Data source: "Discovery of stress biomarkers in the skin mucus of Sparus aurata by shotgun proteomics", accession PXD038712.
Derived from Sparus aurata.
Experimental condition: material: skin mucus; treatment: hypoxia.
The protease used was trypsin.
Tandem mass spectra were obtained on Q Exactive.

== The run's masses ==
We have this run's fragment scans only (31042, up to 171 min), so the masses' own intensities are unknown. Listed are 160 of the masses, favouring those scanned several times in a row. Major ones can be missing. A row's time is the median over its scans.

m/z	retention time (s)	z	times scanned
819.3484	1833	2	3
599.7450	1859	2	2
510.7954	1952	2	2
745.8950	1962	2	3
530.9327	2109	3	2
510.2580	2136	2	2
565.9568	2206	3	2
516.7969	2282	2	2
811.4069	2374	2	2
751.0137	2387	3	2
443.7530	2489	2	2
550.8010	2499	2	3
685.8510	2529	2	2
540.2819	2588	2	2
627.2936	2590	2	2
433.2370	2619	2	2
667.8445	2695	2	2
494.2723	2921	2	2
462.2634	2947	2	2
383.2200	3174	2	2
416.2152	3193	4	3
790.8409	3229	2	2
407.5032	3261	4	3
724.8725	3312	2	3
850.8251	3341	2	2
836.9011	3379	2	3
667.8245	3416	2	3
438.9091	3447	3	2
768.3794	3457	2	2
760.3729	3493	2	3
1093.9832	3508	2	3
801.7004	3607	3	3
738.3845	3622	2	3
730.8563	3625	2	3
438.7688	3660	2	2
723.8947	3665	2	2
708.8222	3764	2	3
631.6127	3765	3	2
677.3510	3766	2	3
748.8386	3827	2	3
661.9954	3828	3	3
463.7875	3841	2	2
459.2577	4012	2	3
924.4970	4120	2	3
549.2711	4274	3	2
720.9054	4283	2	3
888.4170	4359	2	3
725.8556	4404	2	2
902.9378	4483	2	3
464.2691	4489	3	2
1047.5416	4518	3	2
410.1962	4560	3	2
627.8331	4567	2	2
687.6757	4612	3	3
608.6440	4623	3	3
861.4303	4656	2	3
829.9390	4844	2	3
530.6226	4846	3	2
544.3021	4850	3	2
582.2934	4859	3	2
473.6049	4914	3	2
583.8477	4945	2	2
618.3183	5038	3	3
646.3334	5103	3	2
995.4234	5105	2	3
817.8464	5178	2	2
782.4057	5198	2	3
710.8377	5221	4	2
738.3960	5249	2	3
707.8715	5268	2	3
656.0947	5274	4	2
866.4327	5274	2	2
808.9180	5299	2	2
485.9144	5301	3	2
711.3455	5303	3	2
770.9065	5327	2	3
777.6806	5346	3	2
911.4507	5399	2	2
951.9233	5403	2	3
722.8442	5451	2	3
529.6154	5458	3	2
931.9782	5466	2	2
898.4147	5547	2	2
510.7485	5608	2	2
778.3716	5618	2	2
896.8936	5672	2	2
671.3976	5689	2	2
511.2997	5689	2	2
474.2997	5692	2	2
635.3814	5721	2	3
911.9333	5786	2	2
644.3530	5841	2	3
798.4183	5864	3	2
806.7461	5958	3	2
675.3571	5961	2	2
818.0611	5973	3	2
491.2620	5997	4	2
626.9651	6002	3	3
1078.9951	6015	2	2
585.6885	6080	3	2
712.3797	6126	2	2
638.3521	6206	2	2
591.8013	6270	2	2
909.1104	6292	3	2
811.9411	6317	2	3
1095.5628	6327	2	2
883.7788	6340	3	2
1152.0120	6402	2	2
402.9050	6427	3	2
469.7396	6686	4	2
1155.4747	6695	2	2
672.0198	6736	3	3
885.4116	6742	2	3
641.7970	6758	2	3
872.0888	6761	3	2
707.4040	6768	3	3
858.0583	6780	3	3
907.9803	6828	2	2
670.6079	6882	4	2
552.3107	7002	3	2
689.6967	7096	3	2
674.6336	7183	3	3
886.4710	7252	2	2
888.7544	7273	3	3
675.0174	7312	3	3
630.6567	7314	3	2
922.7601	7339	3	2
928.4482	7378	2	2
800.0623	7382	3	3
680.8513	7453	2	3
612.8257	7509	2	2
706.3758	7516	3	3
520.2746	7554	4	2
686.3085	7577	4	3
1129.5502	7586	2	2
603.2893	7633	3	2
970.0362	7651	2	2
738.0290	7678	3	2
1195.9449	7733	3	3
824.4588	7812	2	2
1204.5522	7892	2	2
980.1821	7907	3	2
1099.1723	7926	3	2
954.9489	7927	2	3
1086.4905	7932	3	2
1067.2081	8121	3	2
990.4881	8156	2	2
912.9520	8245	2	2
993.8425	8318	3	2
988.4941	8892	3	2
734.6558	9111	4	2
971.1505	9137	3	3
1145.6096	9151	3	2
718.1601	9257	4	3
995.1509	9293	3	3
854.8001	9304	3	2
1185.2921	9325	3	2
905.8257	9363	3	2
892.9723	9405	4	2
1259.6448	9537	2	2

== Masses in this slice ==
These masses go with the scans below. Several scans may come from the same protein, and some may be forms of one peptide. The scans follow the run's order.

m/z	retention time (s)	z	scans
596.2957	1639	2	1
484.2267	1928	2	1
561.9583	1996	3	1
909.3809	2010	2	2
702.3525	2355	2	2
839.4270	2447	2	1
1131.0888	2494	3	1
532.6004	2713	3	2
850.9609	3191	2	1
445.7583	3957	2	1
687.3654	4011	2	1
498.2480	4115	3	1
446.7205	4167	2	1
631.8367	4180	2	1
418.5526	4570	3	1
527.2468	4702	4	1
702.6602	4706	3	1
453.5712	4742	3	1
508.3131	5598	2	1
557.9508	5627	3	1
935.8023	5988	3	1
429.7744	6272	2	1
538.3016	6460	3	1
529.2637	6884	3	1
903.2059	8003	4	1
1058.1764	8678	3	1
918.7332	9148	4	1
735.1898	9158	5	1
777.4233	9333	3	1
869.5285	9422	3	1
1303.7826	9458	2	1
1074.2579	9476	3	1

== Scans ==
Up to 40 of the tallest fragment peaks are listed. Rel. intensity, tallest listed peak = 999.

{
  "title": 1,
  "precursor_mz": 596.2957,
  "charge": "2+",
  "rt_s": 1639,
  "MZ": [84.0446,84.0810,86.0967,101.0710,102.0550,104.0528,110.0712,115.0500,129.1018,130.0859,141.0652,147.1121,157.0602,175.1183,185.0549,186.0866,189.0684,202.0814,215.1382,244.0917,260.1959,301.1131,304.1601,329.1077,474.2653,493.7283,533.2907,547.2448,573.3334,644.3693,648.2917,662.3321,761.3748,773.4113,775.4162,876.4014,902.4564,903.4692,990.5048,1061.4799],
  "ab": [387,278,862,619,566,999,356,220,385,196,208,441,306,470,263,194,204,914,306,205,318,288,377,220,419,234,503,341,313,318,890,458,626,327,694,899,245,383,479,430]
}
Sequences that fit:
1) SNSGALEGSEIK: 0.99
Assigned peaks:
84.0446: imm. E-H2O
84.0810: imm. K-NH3
86.0967: imm. L/I
102.0550: imm. E
129.1018: y1-H2O
130.0859: y1-NH3
147.1121: y1
185.0549: b2-NH3
202.0814: b2
260.1959: y2
329.1077: b4-NH3
533.2907: y5
662.3321: y6
775.4162: y7
903.4692: y9
990.5048: y10
Likely interfering peptide: MGQDLTNEER [z=2] - y1 175.1183, b2 189.0684, y2 304.1601, y4 547.2448, y5 648.2917, y6 761.3748, y7 876.4014, y9 1061.4799

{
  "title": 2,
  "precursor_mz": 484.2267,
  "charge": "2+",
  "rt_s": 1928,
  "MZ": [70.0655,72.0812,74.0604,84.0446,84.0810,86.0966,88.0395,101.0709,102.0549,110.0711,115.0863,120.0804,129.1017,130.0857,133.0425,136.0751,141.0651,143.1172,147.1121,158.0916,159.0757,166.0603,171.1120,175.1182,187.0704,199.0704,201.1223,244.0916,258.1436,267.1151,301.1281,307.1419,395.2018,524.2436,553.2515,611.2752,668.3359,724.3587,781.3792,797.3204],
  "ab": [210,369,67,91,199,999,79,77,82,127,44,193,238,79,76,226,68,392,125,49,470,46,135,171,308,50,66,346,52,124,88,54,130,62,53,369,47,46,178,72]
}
Sequences that fit:
1) DAGLSEGYR: 0.99
Assigned peaks:
84.0446: imm. E-H2O
86.0966: imm. L/I
88.0395: a1
102.0549: imm. E
136.0751: imm. Y
143.1172: internal GL-CO
158.0916: y1-NH3
159.0757: a2
171.1120: internal GL
175.1182: y1
187.0704: b2
201.1223: internal LS
244.0916: b3
258.1436: internal GLS
395.2018: y3
524.2436: y4
611.2752: y5
724.3587: y6
781.3792: y7

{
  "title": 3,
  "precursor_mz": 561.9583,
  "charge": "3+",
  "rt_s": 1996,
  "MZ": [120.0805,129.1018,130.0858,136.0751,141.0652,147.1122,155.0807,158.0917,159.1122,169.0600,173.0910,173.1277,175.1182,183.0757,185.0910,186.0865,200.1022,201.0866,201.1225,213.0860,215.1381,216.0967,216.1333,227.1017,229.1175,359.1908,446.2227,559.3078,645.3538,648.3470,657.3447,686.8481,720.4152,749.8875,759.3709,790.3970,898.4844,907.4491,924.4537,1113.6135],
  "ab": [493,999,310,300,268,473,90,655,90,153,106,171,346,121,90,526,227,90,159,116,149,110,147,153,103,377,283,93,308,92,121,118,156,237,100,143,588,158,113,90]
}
Sequences that fit:
1) NAGQEASKPELLSPDK: 0.99
Assigned peaks:
129.1018: y1-H2O
130.0858: y1-NH3
147.1122: y1
158.0917: a2
169.0600: b2-NH3
173.0910: internal EA-CO
173.1277: internal LS-CO
183.0757: internal EA-H2O
185.0910: internal SP
186.0865: b2
201.0866: internal EA
201.1225: internal LS
213.0860: internal PD
216.1333: internal SK
227.1017: internal PE
359.1908: y3
446.2227: y4
559.3078: y5
648.3470: y12-H2O²⁺
657.3447: y12²⁺
749.8875: y14²⁺
898.4844: y8
1113.6135: y10

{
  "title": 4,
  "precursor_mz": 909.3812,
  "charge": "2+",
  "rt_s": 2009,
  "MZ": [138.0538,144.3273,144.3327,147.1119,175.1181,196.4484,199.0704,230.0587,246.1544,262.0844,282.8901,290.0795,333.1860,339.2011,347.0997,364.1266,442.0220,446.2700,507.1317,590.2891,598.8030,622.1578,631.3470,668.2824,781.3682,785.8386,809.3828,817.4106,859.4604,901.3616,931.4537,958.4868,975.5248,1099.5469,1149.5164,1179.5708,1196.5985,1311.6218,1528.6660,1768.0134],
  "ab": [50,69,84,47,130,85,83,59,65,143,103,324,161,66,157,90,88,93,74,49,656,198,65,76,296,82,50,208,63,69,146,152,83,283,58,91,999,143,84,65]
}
Sequences that fit:
1) C[+57.0215]EGC[+57.0215]DPPANGENAISAR: 0.99
Assigned peaks:
175.1181: y1
246.1544: y2
262.0844: a2
290.0795: b2
333.1860: y3
347.0997: b3
446.2700: y4
507.1317: b4
590.2891: y12-NH3²⁺
598.8030: y12²⁺
622.1578: b5
631.3470: y6
817.4106: y8
931.4537: y9
1099.5469: y11
1179.5708: y12-NH3
1196.5985: y12
1311.6218: y13
1528.6660: y15

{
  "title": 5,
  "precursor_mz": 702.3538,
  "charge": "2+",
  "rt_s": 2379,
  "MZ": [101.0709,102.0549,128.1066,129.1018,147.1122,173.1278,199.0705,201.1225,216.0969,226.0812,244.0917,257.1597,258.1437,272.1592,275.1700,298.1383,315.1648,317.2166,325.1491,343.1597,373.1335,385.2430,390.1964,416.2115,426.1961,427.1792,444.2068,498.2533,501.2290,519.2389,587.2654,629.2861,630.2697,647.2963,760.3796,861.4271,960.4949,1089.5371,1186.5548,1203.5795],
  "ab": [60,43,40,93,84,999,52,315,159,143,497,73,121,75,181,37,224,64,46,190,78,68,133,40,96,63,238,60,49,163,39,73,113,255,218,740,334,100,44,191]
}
Sequences that fit:
1) SINEVTIQEDQK: 0.99
Assigned peaks:
101.0709: imm. Q
102.0549: imm. E
129.1018: y1-H2O
147.1122: y1
173.1278: a2
201.1225: b2
216.0969: internal NE-CO
226.0812: internal NE-H2O
244.0917: internal NE
257.1597: y2-H2O
258.1437: y2-NH3
275.1700: y2
298.1383: b3-NH3
315.1648: b3
325.1491: internal NEV-H2O
343.1597: internal NEV
373.1335: internal QED
390.1964: y3
416.2115: a4
426.1961: b4-H2O
427.1792: b4-NH3
444.2068: b4
501.2290: y4-H2O
519.2389: y4
629.2861: y5-H2O
630.2697: y5-NH3
647.2963: y5
760.3796: y6
861.4271: y7
960.4949: y8
1089.5371: y9
1186.5548: y10-NH3
1203.5795: y10

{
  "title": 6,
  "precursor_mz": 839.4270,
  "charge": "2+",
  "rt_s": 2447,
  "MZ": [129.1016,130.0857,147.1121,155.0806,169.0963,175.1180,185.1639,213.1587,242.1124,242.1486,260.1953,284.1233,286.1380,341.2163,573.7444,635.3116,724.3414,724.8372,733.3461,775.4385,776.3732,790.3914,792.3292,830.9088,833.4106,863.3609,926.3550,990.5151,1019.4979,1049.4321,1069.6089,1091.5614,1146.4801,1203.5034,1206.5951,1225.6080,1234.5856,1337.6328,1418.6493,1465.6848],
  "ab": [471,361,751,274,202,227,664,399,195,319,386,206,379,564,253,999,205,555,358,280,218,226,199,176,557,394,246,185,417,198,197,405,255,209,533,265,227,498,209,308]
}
Sequences that fit:
1) VLQMDTTQERSEIK: 0.99
Assigned peaks:
129.1016: y1-H2O
130.0857: y1-NH3
147.1121: y1
185.1639: a2
213.1587: b2
242.1486: internal LQ
260.1953: y2
341.2163: b3
724.3414: y12-H2O²⁺
724.8372: y12-NH3²⁺
733.3461: y12²⁺
830.9088: precursor-NH3²⁺
990.5151: y8
1091.5614: y9
1206.5951: y10
1337.6328: y11
1418.6493: b12
1465.6848: y12

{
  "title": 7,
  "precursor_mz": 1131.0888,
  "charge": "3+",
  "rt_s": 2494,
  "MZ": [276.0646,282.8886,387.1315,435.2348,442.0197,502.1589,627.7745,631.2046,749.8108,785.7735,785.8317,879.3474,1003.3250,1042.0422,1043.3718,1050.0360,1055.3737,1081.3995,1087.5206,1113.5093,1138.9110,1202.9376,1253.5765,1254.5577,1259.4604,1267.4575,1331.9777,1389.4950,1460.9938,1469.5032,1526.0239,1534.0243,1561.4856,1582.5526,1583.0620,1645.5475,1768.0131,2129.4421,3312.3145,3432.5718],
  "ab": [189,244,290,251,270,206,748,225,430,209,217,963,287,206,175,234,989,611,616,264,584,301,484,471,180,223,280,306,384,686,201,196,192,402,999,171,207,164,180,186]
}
Sequences that fit:
1) LNPEC[+57.0215]DEEQDC[+57.0215]EDGSDEDGC[+57.0215]QC[+57.0215]GTRPYR: 0.90
Assigned peaks:
276.0646: internal C[+57.0215]D
387.1315: internal PEC[+57.0215]
435.2348: y3
502.1589: internal PEC[+57.0215]D
627.7745: y10²⁺
631.2046: internal PEC[+57.0215]DE
749.8108: y12²⁺
879.3474: y15²⁺
1055.3737: y26³⁺
1081.3995: y18²⁺
1138.9110: y19²⁺
1202.9376: y20²⁺
1254.5577: y10
1267.4575: y21²⁺
1331.9777: y22²⁺
1389.4950: y23²⁺
1460.9938: y24-NH3²⁺
1469.5032: y24²⁺
1534.0243: y25²⁺
1582.5526: y26²⁺
1583.0620: y26²⁺ M+1

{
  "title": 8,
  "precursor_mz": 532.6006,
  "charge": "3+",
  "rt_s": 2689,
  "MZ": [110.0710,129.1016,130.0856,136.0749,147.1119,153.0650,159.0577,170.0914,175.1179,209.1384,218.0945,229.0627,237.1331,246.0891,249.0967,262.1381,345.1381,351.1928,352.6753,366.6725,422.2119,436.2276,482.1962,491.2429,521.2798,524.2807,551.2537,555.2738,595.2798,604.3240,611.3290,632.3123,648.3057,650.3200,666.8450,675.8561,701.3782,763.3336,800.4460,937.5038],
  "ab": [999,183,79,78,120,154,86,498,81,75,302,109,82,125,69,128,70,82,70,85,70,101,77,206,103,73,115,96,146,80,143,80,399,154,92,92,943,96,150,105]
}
Sequences that fit:
1) NMEGVQHVPLTQDK: 0.99
Assigned peaks:
110.0710: imm. H
129.1016: y1-H2O
130.0856: y1-NH3
147.1119: y1
209.1384: internal HV-CO
218.0945: a2
229.0627: b2-NH3
237.1331: internal HV
246.0891: b2
262.1381: y2
345.1381: internal TQD
351.1928: y6²⁺
422.2119: internal GVQH
491.2429: y4
524.2807: y9-H2O²⁺
555.2738: internal PLTQD
595.2798: b11-NH3²⁺
604.3240: y5
611.3290: y11²⁺
666.8450: y12-H2O²⁺
675.8561: y12²⁺
701.3782: y6
800.4460: y7
937.5038: y8
Likely interfering peptide: HSEQIHVDPDNFR [z=3] - y1 175.1179, y3 436.2276, b4 482.1962, y4 551.2537, y5 648.3057, y6 763.3336

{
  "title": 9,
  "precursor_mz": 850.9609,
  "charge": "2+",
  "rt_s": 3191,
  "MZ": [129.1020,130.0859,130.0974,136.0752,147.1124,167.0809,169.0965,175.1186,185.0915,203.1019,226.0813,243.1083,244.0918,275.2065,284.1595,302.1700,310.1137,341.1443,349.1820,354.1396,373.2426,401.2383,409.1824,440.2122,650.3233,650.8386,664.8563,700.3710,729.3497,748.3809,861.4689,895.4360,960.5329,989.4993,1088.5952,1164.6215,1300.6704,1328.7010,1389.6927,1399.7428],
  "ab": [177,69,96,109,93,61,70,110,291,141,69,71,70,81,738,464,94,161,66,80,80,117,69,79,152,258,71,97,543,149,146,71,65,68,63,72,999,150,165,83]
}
Sequences that fit:
1) TTVVPDQVLGTDAEKK: 0.99
Assigned peaks:
129.1020: y1-H2O
130.0859: y1-NH3
147.1124: y1
185.0915: b2-H2O
203.1019: b2
244.0918: internal DQ
275.2065: y2
284.1595: b3-H2O
302.1700: b3
341.1443: internal PDQ
373.2426: a4
401.2383: b4
440.2122: internal VPDQ
650.8386: y12²⁺
700.3710: y13²⁺
748.3809: y7
861.4689: y8
960.5329: y9
1088.5952: y10
1300.6704: y12
1399.7428: y13

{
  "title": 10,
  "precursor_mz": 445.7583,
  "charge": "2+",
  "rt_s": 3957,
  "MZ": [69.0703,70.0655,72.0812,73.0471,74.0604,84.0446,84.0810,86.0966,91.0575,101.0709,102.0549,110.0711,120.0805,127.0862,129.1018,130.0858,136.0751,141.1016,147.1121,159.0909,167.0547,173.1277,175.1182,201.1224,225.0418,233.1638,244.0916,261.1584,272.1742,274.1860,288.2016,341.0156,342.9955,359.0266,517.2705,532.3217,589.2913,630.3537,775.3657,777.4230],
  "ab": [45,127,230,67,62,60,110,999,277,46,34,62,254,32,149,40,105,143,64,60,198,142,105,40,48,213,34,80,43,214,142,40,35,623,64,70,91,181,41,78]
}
Sequences that fit:
1) IFLQDVR: 0.98
Assigned peaks:
72.0812: imm. V
84.0446: imm. Q-NH3
86.0966: imm. L/I
101.0709: imm. Q
120.0805: imm. F
175.1182: y1
233.1638: a2
244.0916: internal QD
261.1584: b2
274.1860: y2
517.2705: y4
630.3537: y5
777.4230: y6

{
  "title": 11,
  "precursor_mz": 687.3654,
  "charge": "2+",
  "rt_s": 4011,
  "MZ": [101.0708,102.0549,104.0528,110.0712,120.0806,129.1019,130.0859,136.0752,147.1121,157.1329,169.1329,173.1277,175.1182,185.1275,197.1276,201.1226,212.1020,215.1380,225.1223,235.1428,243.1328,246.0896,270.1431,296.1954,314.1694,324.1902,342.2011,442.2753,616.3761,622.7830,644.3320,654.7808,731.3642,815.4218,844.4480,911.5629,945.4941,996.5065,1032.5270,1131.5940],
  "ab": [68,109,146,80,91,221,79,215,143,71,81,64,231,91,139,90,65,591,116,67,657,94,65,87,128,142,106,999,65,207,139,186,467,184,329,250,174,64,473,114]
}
Sequences that fit:
1) ELVSTLSSDPAVR: 0.99
Assigned peaks:
102.0549: a1
173.1277: internal LS-CO
175.1182: y1
201.1226: internal LS
215.1380: a2
225.1223: b2-H2O
243.1328: b2
324.1902: b3-H2O
342.2011: b3
442.2753: y4
644.3320: y6
731.3642: y7
844.4480: y8
945.4941: y9
1032.5270: y10
1131.5940: y11

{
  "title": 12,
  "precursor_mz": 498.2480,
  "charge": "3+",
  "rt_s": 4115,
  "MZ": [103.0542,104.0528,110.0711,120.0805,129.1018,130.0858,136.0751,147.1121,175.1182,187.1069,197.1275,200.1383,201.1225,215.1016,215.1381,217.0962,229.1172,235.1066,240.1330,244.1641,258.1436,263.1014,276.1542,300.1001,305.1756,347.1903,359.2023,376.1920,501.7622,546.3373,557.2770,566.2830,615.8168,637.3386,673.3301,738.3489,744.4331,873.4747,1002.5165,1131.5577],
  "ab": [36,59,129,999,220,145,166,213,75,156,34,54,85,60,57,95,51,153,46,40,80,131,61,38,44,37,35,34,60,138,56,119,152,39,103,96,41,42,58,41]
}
Sequences that fit:
1) FDVEEEGRALAEK: 0.99
Assigned peaks:
120.0805: imm. F
129.1018: y1-H2O
130.0858: y1-NH3
147.1121: y1
187.1069: internal DV-CO
201.1225: internal VE-CO
215.1016: internal DV
229.1172: internal VE
235.1066: a2
258.1436: y2-H2O
263.1014: b2
276.1542: y2
347.1903: y3
501.7622: y9²⁺
557.2770: y10-H2O²⁺
566.2830: y10²⁺
615.8168: y11²⁺
673.3301: y12²⁺
744.4331: y7
873.4747: y8
1002.5165: y9
1131.5577: y10

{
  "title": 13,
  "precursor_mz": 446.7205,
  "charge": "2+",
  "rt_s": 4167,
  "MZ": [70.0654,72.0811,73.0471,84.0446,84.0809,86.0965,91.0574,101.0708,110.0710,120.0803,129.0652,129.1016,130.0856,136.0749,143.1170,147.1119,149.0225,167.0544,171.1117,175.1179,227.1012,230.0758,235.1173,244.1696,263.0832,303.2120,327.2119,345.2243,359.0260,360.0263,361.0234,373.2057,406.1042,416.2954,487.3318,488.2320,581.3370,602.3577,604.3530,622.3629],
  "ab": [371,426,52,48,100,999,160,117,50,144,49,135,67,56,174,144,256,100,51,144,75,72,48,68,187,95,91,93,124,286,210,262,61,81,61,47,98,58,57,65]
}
Sequences that fit:
1) C[+39.9949]FDAIKR: 0.75
2) anything else: 0.25
Assigned peaks:
84.0809: imm. K-NH3
86.0965: imm. L/I
120.0803: imm. F
175.1179: y1
244.1696: y4²⁺
263.0832: a2
303.2120: y2
406.1042: b3
416.2954: y3
487.3318: y4
602.3577: y5

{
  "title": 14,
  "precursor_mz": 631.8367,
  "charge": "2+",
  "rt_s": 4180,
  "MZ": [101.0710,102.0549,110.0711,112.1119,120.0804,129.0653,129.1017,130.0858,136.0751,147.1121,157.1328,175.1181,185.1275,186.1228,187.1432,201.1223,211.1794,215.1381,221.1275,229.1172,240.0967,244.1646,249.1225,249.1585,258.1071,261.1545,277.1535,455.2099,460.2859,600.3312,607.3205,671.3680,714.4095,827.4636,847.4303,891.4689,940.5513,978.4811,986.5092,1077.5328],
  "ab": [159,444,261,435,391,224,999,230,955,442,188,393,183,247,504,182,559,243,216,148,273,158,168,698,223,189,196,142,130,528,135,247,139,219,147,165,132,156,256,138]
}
Sequences that fit:
1) IYDSLAPIENK: 0.99
Assigned peaks:
102.0549: imm. E
129.1017: y1-H2O
130.0858: y1-NH3
136.0751: imm. Y
147.1121: y1
249.1585: a2
261.1545: y2
277.1535: b2
600.3312: y5
671.3680: y6
986.5092: y9

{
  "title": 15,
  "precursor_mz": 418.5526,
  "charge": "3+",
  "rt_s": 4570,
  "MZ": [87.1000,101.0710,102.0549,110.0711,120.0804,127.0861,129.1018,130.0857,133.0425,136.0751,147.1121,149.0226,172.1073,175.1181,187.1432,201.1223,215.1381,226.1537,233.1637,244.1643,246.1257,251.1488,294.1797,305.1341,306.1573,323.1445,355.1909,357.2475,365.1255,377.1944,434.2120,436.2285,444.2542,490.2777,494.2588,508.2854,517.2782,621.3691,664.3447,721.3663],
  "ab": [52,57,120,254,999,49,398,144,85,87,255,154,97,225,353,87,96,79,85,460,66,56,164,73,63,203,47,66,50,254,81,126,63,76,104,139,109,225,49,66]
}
Sequences that fit:
1) GQHLPGFC[+57.0215]LPK: 0.99
Assigned peaks:
101.0710: imm. Q
110.0711: imm. H
120.0804: imm. F
129.1018: y1-H2O
130.0857: y1-NH3
133.0425: imm. C(cam)
147.1121: y1
226.1537: y2-H2O
244.1643: y2
251.1488: internal HL
305.1341: b3-H2O
323.1445: b3
357.2475: y3
365.1255: internal GFC[+57.0215]
436.2285: b4
517.2782: y4
664.3447: y5
721.3663: y6

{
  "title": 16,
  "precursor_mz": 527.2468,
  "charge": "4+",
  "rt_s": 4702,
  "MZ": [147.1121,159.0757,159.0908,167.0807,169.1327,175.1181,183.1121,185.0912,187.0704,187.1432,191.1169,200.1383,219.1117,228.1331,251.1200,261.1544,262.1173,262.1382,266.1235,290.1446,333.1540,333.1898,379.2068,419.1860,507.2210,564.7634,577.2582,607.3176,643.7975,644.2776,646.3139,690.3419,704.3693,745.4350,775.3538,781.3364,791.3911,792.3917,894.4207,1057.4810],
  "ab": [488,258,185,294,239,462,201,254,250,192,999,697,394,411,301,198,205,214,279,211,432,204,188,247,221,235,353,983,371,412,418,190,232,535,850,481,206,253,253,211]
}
Sequences that fit:
1) AFNLADTSGTAYIHHNMDK: 0.99
Assigned peaks:
147.1121: y1
191.1169: a2
219.1117: b2
262.1382: y2
333.1540: b3
507.2210: y4
564.7634: y9²⁺
643.7975: y11²⁺
644.2776: y5
781.3364: y6
894.4207: y7
1057.4810: y8

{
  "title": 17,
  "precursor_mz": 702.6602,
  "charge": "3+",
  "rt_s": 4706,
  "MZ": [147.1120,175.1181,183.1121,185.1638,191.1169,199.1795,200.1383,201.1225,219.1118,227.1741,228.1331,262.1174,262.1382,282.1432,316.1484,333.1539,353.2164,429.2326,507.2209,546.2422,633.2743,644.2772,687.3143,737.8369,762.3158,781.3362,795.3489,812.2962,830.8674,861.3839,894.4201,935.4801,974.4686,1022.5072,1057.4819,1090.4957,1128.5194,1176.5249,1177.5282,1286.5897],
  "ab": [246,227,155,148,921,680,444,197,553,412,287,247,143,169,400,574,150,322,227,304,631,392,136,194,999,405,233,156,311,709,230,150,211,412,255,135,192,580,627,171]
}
Same neutral mass as scan 16, in a different charge state and at about the same time. Recurring here: scan 16's b3, y1, y2, y4, y5, y6, y7 and y8.
Sequences that fit:
1) AFNLADTSGTAYIHHNMDK: 0.99
Assigned peaks:
147.1120: y1
191.1169: a2
219.1118: b2
262.1382: y2
333.1539: b3
507.2209: y4
644.2772: y5
687.3143: y12²⁺
737.8369: y13²⁺
781.3362: y6
795.3489: y14²⁺
830.8674: y15²⁺
894.4201: y7
1057.4819: y8
1128.5194: y9
1286.5897: y11

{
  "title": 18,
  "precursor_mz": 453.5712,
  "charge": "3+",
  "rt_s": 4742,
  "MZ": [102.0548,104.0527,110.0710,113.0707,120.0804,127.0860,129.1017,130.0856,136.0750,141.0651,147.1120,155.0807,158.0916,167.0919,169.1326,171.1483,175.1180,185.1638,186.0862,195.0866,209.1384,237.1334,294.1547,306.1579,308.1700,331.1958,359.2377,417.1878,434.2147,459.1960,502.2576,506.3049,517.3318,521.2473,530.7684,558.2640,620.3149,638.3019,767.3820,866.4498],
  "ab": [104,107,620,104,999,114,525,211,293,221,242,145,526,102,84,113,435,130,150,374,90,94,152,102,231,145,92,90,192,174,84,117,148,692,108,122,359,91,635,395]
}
Sequences that fit:
1) NALGHVFVSQMR: 0.99
Assigned peaks:
104.0527: imm. M
110.0710: imm. H
120.0804: imm. F
158.0916: a2
167.0919: internal GH-CO
175.1180: y1
186.0862: b2
195.0866: internal GH
209.1384: internal HV-CO
237.1334: internal HV
294.1547: internal GHV
306.1579: y2
308.1700: internal LGH
417.1878: y3-NH3
434.2147: y3
502.2576: y8²⁺
521.2473: y4
530.7684: y9²⁺
620.3149: y5
767.3820: y6
866.4498: y7

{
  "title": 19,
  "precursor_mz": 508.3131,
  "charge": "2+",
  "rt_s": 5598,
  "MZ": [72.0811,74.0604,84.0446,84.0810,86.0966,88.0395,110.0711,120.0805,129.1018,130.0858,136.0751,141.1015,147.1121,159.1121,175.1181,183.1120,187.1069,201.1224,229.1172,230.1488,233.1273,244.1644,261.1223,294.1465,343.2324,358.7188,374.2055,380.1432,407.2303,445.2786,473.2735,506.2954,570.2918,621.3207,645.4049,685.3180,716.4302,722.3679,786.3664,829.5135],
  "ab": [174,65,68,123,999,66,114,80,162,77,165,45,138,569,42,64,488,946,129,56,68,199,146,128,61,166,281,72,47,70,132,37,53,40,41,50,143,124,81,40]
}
Sequences that fit:
1) SVLPYLVPK: 0.99
Assigned peaks:
72.0811: imm. V
84.0810: imm. K-NH3
86.0966: imm. L/I
129.1018: y1-H2O
130.0858: y1-NH3
136.0751: imm. Y
147.1121: y1
159.1121: a2
187.1069: b2
233.1273: internal PY-CO
244.1644: y2
261.1223: internal PY
343.2324: y3
358.7188: y6²⁺
374.2055: internal LPY
473.2735: internal VLPY
716.4302: y6
829.5135: y7

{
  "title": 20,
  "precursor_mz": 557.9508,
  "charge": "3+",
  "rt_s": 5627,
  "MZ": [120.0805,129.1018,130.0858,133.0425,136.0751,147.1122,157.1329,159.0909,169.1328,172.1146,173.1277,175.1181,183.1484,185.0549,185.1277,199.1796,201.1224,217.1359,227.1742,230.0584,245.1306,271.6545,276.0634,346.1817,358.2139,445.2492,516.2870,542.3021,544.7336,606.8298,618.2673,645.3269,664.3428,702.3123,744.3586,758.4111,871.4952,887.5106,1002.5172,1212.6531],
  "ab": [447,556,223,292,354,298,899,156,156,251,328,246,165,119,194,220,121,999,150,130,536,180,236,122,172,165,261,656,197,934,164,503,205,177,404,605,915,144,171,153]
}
Sequences that fit:
1) ALC[+57.0215]DPLEEVREAAAK: 0.90
Assigned peaks:
129.1018: y1-H2O
130.0858: y1-NH3
133.0425: imm. C(cam)
147.1122: y1
157.1329: a2
185.1277: b2
201.1224: y2-NH3
606.8298: y11²⁺
664.3428: y12²⁺
744.3586: y13²⁺
1002.5172: y9
1212.6531: y11
Likely interfering peptide: MILLEINNR [z=2] - y1 175.1181, b2 245.1306, b3 358.2139, y4 516.2870, y5 645.3269, y6 758.4111, y7 871.4952

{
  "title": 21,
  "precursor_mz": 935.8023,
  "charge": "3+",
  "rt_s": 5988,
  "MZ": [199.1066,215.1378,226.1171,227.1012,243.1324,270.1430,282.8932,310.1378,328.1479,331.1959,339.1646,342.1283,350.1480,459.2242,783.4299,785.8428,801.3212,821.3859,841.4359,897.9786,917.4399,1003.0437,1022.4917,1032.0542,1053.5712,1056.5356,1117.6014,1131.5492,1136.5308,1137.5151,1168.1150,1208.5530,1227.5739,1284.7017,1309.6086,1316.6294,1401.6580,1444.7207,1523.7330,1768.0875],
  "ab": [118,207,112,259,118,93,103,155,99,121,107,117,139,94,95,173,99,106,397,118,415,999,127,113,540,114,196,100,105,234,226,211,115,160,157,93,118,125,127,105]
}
Sequences that fit:
1) [+42.0106]-SDPETQTPLIGGRPAINVPAAQGGSSSR: 0.90
Assigned peaks:
199.1066: internal TP
227.1012: internal PE
310.1378: internal PET-H2O
328.1479: internal PET
342.1283: b3
459.2242: y10²⁺
801.3212: b7
841.4359: y18²⁺
897.9786: y19²⁺
917.4399: y10
1003.0437: y21²⁺
1053.5712: y22²⁺
1117.6014: y23²⁺
1168.1150: y24²⁺

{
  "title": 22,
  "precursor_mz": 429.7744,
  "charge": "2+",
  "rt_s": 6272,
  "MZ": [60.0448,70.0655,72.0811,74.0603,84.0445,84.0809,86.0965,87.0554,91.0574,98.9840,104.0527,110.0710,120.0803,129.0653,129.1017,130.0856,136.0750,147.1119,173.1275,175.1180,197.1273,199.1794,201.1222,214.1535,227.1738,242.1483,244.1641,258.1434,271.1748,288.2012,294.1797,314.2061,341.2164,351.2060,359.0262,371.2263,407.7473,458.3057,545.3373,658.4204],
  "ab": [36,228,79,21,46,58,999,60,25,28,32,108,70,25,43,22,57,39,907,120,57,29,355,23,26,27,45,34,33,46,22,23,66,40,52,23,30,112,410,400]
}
Sequences that fit:
1) SLLSGLIR: 0.99
Assigned peaks:
60.0448: a1
86.0965: imm. L/I
173.1275: a2
175.1180: y1
199.1794: internal LL-CO
201.1222: b2
227.1738: internal LL
258.1434: internal LSG
271.1748: y2-NH3
288.2012: y2
314.2061: b3
371.2263: internal LLSG
458.3057: y4
545.3373: y5
658.4204: y6

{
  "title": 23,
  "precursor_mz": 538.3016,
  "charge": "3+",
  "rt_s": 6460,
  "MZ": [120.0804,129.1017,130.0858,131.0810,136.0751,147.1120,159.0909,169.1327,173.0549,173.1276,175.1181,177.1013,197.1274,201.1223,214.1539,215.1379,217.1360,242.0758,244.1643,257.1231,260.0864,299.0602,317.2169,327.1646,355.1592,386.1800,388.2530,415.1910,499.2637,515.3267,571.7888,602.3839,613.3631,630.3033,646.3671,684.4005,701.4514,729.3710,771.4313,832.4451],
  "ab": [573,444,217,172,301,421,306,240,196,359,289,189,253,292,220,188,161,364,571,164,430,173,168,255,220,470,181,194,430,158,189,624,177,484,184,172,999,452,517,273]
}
Sequences that fit:
1) TFHIMVISAQQLPK: 0.99
Assigned peaks:
120.0804: imm. F
129.1017: y1-H2O
130.0858: y1-NH3
147.1120: y1
244.1643: y2
386.1800: b3
415.1910: internal SAQQ
499.2637: b4
613.3631: y5
630.3033: b5
684.4005: y6
729.3710: b6
771.4313: y7

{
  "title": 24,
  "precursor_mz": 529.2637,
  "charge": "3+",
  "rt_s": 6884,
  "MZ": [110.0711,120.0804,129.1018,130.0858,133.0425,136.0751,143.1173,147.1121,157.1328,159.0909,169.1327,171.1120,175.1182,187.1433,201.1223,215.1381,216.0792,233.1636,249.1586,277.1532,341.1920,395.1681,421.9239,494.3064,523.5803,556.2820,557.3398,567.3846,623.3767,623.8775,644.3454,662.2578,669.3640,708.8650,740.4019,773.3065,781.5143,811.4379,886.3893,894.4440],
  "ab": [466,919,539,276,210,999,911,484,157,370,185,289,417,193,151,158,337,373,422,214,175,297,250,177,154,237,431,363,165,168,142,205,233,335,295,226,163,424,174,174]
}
Sequences that fit:
1) C[+57.0215]MLDAALAALNTHGK: 0.99
Assigned peaks:
110.0711: imm. H
129.1018: y1-H2O
130.0858: y1-NH3
133.0425: a1
147.1121: y1
341.1920: y3
556.2820: y5
662.2578: b6
669.3640: y6
740.4019: y7
811.4379: y8

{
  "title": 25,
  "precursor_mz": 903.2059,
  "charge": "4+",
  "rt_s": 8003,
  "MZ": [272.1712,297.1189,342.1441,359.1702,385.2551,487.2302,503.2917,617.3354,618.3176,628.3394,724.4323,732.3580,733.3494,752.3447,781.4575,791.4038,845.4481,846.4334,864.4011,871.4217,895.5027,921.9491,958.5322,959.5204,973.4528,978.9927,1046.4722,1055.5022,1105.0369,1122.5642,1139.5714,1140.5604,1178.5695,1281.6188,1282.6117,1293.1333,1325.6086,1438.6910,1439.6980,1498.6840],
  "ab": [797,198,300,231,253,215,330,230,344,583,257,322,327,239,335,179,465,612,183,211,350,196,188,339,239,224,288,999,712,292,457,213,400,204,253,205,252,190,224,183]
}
Sequences that fit:
1) ALQVVTEHSQLRAETESDDVFIDENGPELLPR as its M+2 isotope: 0.90
Assigned peaks:
272.1712: y2
385.2551: y3
618.3176: y11-NH3²⁺
724.4323: y6
781.4575: y7
895.5027: y8
1055.5022: b19²⁺
1105.0369: b20²⁺
1139.5714: y10
1178.5695: b21²⁺

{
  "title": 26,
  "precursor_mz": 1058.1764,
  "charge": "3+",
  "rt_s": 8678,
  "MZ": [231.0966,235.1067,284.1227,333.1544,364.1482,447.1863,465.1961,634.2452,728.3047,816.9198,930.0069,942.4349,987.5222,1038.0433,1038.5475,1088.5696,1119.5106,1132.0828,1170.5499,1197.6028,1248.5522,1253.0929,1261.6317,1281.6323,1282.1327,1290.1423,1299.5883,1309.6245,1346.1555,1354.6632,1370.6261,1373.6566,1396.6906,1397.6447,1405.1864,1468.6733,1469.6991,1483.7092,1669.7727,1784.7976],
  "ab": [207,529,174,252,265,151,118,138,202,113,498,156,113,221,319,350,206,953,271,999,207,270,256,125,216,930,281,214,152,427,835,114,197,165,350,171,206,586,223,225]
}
Sequences that fit:
1) YAETEGQMSTTDLLNFLLNEQREQVSR: 0.90
Assigned peaks:
231.0966: internal ET
235.1067: b2
364.1482: b3
447.1863: b4-H2O
465.1961: b4
816.9198: y13²⁺
930.0069: y15²⁺
987.5222: y16²⁺
1038.0433: y17²⁺
1038.5475: y17²⁺ M+1
1088.5696: y18²⁺
1132.0828: y19²⁺
1197.6028: y20²⁺
1261.6317: y21²⁺
1281.6323: y22-NH3²⁺
1282.1327: y22-NH3²⁺ M+1
1290.1423: y22²⁺
1346.1555: y23-NH3²⁺
1354.6632: y23²⁺
1397.6447: b24-H2O²⁺
1405.1864: y24²⁺
1469.6991: y25²⁺

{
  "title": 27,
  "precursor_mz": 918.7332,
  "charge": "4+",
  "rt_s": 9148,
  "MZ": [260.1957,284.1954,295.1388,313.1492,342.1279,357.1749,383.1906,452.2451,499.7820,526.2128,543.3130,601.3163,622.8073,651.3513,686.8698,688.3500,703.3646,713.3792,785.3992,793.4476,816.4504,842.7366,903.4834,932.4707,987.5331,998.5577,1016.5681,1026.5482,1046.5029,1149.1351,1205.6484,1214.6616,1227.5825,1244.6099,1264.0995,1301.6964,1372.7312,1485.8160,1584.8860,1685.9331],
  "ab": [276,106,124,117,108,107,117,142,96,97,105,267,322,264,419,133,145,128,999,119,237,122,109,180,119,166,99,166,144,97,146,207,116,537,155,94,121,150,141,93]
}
Sequences that fit:
1) LMAHHLISILGDALVTKPLGDTMPTNFPSPEDLK: 0.99
Assigned peaks:
260.1957: y2
284.1954: internal ILG
295.1388: internal PTN-H2O
313.1492: internal PTN
342.1279: internal PED
357.1749: internal LGDA
383.1906: internal PLGD
452.2451: b8²⁺
499.7820: b9-H2O²⁺
526.2128: internal PSPED
601.3163: y5
622.8073: y11²⁺
651.3513: b12²⁺
686.8698: b13²⁺
688.3500: y6
703.3646: b6
785.3992: y7
816.4504: b7
903.4834: b8
932.4707: y8
998.5577: b9-H2O
1016.5681: b9
1046.5029: y9
1149.1351: b22²⁺
1205.6484: b23-H2O²⁺
1214.6616: b23²⁺
1227.5825: y11-NH3
1244.6099: y11
1301.6964: b12
1372.7312: b13
1485.8160: b14
1584.8860: b15
1685.9331: b16

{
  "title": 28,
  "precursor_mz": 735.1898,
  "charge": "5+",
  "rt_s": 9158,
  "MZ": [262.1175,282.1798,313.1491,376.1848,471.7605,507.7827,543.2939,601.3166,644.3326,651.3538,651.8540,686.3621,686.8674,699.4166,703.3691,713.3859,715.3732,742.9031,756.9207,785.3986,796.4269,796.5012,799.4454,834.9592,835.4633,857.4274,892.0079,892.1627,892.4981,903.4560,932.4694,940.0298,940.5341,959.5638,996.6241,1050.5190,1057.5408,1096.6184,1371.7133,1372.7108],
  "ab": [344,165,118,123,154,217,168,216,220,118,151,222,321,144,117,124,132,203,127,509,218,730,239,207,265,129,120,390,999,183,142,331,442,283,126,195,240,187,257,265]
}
The same neutral mass as scan 27, at another charge and at about the same time. The peaks in common include scan 27's b6, b12²⁺, b13²⁺, y5, y7 and y8.
Sequences that fit:
1) LMAHHLISILGDALVTKPLGDTMPTNFPSPEDLK: 0.60
2) anything else: 0.40
Assigned peaks:
601.3166: y5
651.3538: b12²⁺
651.8540: b12²⁺ M+1
686.3621: y32⁵⁺
686.8674: b13²⁺
703.3691: b6
785.3986: y7
932.4694: y8
Likely interfering peptide: FNPIRDNISPLALISGMHYPLAQLVR [z=4] - b2 262.1175, y7 796.5012, b7 857.4274, y8 959.5638, b9 1057.5408, y9 1096.6184, y12 1371.7133

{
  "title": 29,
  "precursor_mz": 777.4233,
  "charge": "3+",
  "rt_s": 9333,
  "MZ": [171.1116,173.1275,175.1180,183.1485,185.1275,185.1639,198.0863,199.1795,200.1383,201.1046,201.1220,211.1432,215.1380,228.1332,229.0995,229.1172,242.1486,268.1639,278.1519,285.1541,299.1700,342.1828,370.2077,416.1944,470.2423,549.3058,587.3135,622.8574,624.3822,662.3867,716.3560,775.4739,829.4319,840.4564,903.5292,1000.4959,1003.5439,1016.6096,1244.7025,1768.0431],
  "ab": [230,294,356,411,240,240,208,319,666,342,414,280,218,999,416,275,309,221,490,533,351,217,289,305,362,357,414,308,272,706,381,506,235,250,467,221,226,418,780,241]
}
Sequences that fit:
1) NLGMIAGGTGITPMLQIITAVMK: 0.90
Assigned peaks:
171.1116: internal LG
185.1275: internal IA
200.1383: a2
201.1046: internal PM-CO
215.1380: internal IT
228.1332: b2
229.0995: internal PM
242.1486: internal LQ
278.1519: y2
285.1541: b3
299.1700: internal IAGG
342.1828: internal PML
416.1944: b4
470.2423: internal PMLQ
549.3058: y5
622.8574: y11²⁺
662.3867: y6
775.4739: y7
903.5292: y8
1016.6096: y9
1244.7025: y11

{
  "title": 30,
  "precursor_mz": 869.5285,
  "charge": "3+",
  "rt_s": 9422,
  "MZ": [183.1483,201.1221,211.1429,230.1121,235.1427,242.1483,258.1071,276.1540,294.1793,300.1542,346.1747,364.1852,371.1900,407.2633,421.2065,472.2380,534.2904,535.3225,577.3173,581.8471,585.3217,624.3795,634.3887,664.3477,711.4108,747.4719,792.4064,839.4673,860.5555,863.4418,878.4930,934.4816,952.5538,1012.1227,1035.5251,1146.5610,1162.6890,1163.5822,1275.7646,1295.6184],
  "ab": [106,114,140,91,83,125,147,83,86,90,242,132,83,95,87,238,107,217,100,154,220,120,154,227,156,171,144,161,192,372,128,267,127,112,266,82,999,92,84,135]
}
Sequences that fit:
1) ITQELPPVLQVLIPLLQSPLAAPR: 0.90
Assigned peaks:
294.1793: internal PPV
371.1900: internal QEL
407.2633: internal LPPV
472.2380: b4
535.3225: internal PPVLQ
581.8471: y11²⁺
585.3217: b5
624.3795: y6
634.3887: internal PPVLQV
711.4108: y7
839.4673: y8
878.4930: b8
952.5538: y9
1162.6890: y11
1275.7646: y12

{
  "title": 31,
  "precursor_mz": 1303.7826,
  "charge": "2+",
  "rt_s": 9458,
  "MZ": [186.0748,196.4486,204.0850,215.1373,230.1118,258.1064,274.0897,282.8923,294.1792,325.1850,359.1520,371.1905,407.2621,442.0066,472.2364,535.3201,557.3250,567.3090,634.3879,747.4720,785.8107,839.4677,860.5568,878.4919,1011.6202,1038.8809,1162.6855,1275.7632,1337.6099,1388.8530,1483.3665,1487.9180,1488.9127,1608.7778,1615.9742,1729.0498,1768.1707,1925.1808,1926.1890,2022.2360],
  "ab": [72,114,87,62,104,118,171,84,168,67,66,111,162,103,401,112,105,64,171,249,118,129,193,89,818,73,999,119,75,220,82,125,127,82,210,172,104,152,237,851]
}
Same neutral mass as scan 30, at another charge. The peaks in common include that scan's b4, b8, y8, y11 and y12.
Sequences that fit:
1) ITQELPPVLQVLIPLLQSPLAAPR: 0.90
Assigned peaks:
215.1373: b2
230.1118: internal TQ
258.1064: internal QE
294.1792: internal PPV
325.1850: b3-H2O
359.1520: internal TQE
371.1905: internal QEL
407.2621: internal LPPV
472.2364: b4
535.3201: internal PPVLQ
567.3090: b5-H2O
634.3879: internal PPVLQV
839.4677: y8
878.4919: b8
1011.6202: y19²⁺
1162.6855: y11
1275.7632: y12
1388.8530: y13
1487.9180: y14
1488.9127: y14 M+1
1615.9742: y15
1729.0498: y16
1925.1808: y18
1926.1890: y18 M+1
2022.2360: y19

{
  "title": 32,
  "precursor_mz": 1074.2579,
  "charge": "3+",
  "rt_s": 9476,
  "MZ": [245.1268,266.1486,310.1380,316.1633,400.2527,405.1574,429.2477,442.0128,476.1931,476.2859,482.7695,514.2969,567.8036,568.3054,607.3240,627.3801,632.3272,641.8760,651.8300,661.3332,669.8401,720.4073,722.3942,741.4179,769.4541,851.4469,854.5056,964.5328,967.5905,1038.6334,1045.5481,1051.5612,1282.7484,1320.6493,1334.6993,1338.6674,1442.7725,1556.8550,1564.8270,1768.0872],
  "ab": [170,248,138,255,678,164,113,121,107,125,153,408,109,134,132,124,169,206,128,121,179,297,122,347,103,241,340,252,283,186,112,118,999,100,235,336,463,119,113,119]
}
Sequences that fit:
1) TLPPAPIMLMLSTEGLLC[+57.0215]PFALLNLNPGVK: 0.90
Assigned peaks:
245.1268: internal PF
266.1486: internal PPA
316.1633: internal PFA
400.2527: y4
405.1574: internal C[+57.0215]PF
429.2477: internal PFAL
476.1931: internal C[+57.0215]PFA
476.2859: internal PPAPI
514.2969: y5
607.3240: internal PPAPIM
627.3801: y6
641.8760: y12²⁺
741.4179: y7
854.5056: y8
967.5905: y9
1038.6334: y10
1282.7484: y12
1442.7725: y13

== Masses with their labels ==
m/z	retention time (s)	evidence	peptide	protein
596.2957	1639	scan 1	SNSGALEGSEIK	PLCD1
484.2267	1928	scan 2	DAGLSEGYR	hint1
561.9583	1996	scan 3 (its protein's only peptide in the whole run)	NAGQEASKPELLSPDK	IBA57 (rests on one peptide)
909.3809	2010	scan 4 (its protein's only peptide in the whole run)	C[+57.0215]EGC[+57.0215]DPPANGENAISAR	RBM19 (rests on one peptide)
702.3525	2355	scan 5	SINEVTIQEDQK	crybg1a
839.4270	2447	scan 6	VLQMDTTQERSEIK	crybg1a
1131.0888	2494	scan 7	LNPEC[+57.0215]DEEQDC[+57.0215]EDGSDEDGC[+57.0215]QC[+57.0215]GTRPYR	ST14 transmembrane serine protease matriptase b (A0A671U7J8)
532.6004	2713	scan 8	NMEGVQHVPLTQDK	PSMB1
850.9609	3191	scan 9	TTVVPDQVLGTDAEKK	crybg1a
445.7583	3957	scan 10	IFLQDVR	fth1a
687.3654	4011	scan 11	ELVSTLSSDPAVR	ECHDC2
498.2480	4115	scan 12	FDVEEEGRALAEK	GCN1
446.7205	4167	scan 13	C[+39.9949]FDAIKR (uncertain)	BCKDHB, if the peptide is right
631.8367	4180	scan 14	IYDSLAPIENK	ST14 transmembrane serine protease matriptase b (A0A671U7J8)
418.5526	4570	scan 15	GQHLPGFC[+57.0215]LPK	GCN1
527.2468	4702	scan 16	AFNLADTSGTAYIHHNMDK	PLCD1
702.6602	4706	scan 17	AFNLADTSGTAYIHHNMDK	PLCD1
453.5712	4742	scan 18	NALGHVFVSQMR	ECHDC2
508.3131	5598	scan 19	SVLPYLVPK	GCN1
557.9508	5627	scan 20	ALC[+57.0215]DPLEEVREAAAK	GCN1
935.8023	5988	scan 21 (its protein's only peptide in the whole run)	[+42.0106]-SDPETQTPLIGGRPAINVPAAQGGSSSR	iclp (rests on one peptide)
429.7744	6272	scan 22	SLLSGLIR	GCN1
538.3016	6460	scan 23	TFHIMVISAQQLPK	PLCD1
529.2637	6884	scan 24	C[+57.0215]MLDAALAALNTHGK	GCN1
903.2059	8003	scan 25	ALQVVTEHSQLRAETESDDVFIDENGPELLPR as its M+2 isotope	GCN1
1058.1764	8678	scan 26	YAETEGQMSTTDLLNFLLNEQREQVSR	PLCD1
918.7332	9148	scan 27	LMAHHLISILGDALVTKPLGDTMPTNFPSPEDLK	PLCD1
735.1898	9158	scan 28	LMAHHLISILGDALVTKPLGDTMPTNFPSPEDLK (uncertain)	PLCD1, if the peptide is right
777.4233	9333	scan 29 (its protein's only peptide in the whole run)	NLGMIAGGTGITPMLQIITAVMK	CYB5R3 (rests on one peptide)
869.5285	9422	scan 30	ITQELPPVLQVLIPLLQSPLAAPR	GCN1
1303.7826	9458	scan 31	ITQELPPVLQVLIPLLQSPLAAPR	GCN1
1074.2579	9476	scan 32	TLPPAPIMLMLSTEGLLC[+57.0215]PFALLNLNPGVK	nup214

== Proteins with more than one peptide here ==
- Scans 1, 16, 17, 23, 26 and 27: 5 peptides of Phosphoinositide phospholipase C (PLCD1, A0A671XDQ2). These scans cover residues 218-229, 248-274, 425-458, 587-605 and 689-702 of its 818 residues. Scan 28 may belong here too.
- Scans 5, 6 and 9: 3 peptides of Crystallin beta-gamma domain containing 1a (crybg1a, A0A671W128). These scans cover residues 414-429, 544-557 and 582-593 of its 2667 residues.
- Scans 7 and 14: 2 peptides of ST14 transmembrane serine protease matriptase b (LOC115584951, A0A671U7J8). These scans cover residues 275-285 and 578-605 of its 848 residues.
- Scans 11 and 18: 2 peptides of Enoyl CoA hydratase domain containing 2 (ECHDC2, A0A671VB09). These scans cover residues 95-119 of its 333 residues.
- Scans 12, 15, 19, 20, 22, 24, 25, 30 and 31: 8 peptides of GCN1 activator of EIF2AK4 (GCN1, A0A671VNW3). These scans cover residues 861-884, 993-1024, 1121-1133, 1261-1275, 1999-2013, 2061-2069, 2176-2183 and 2232-2242 of its 2656 residues.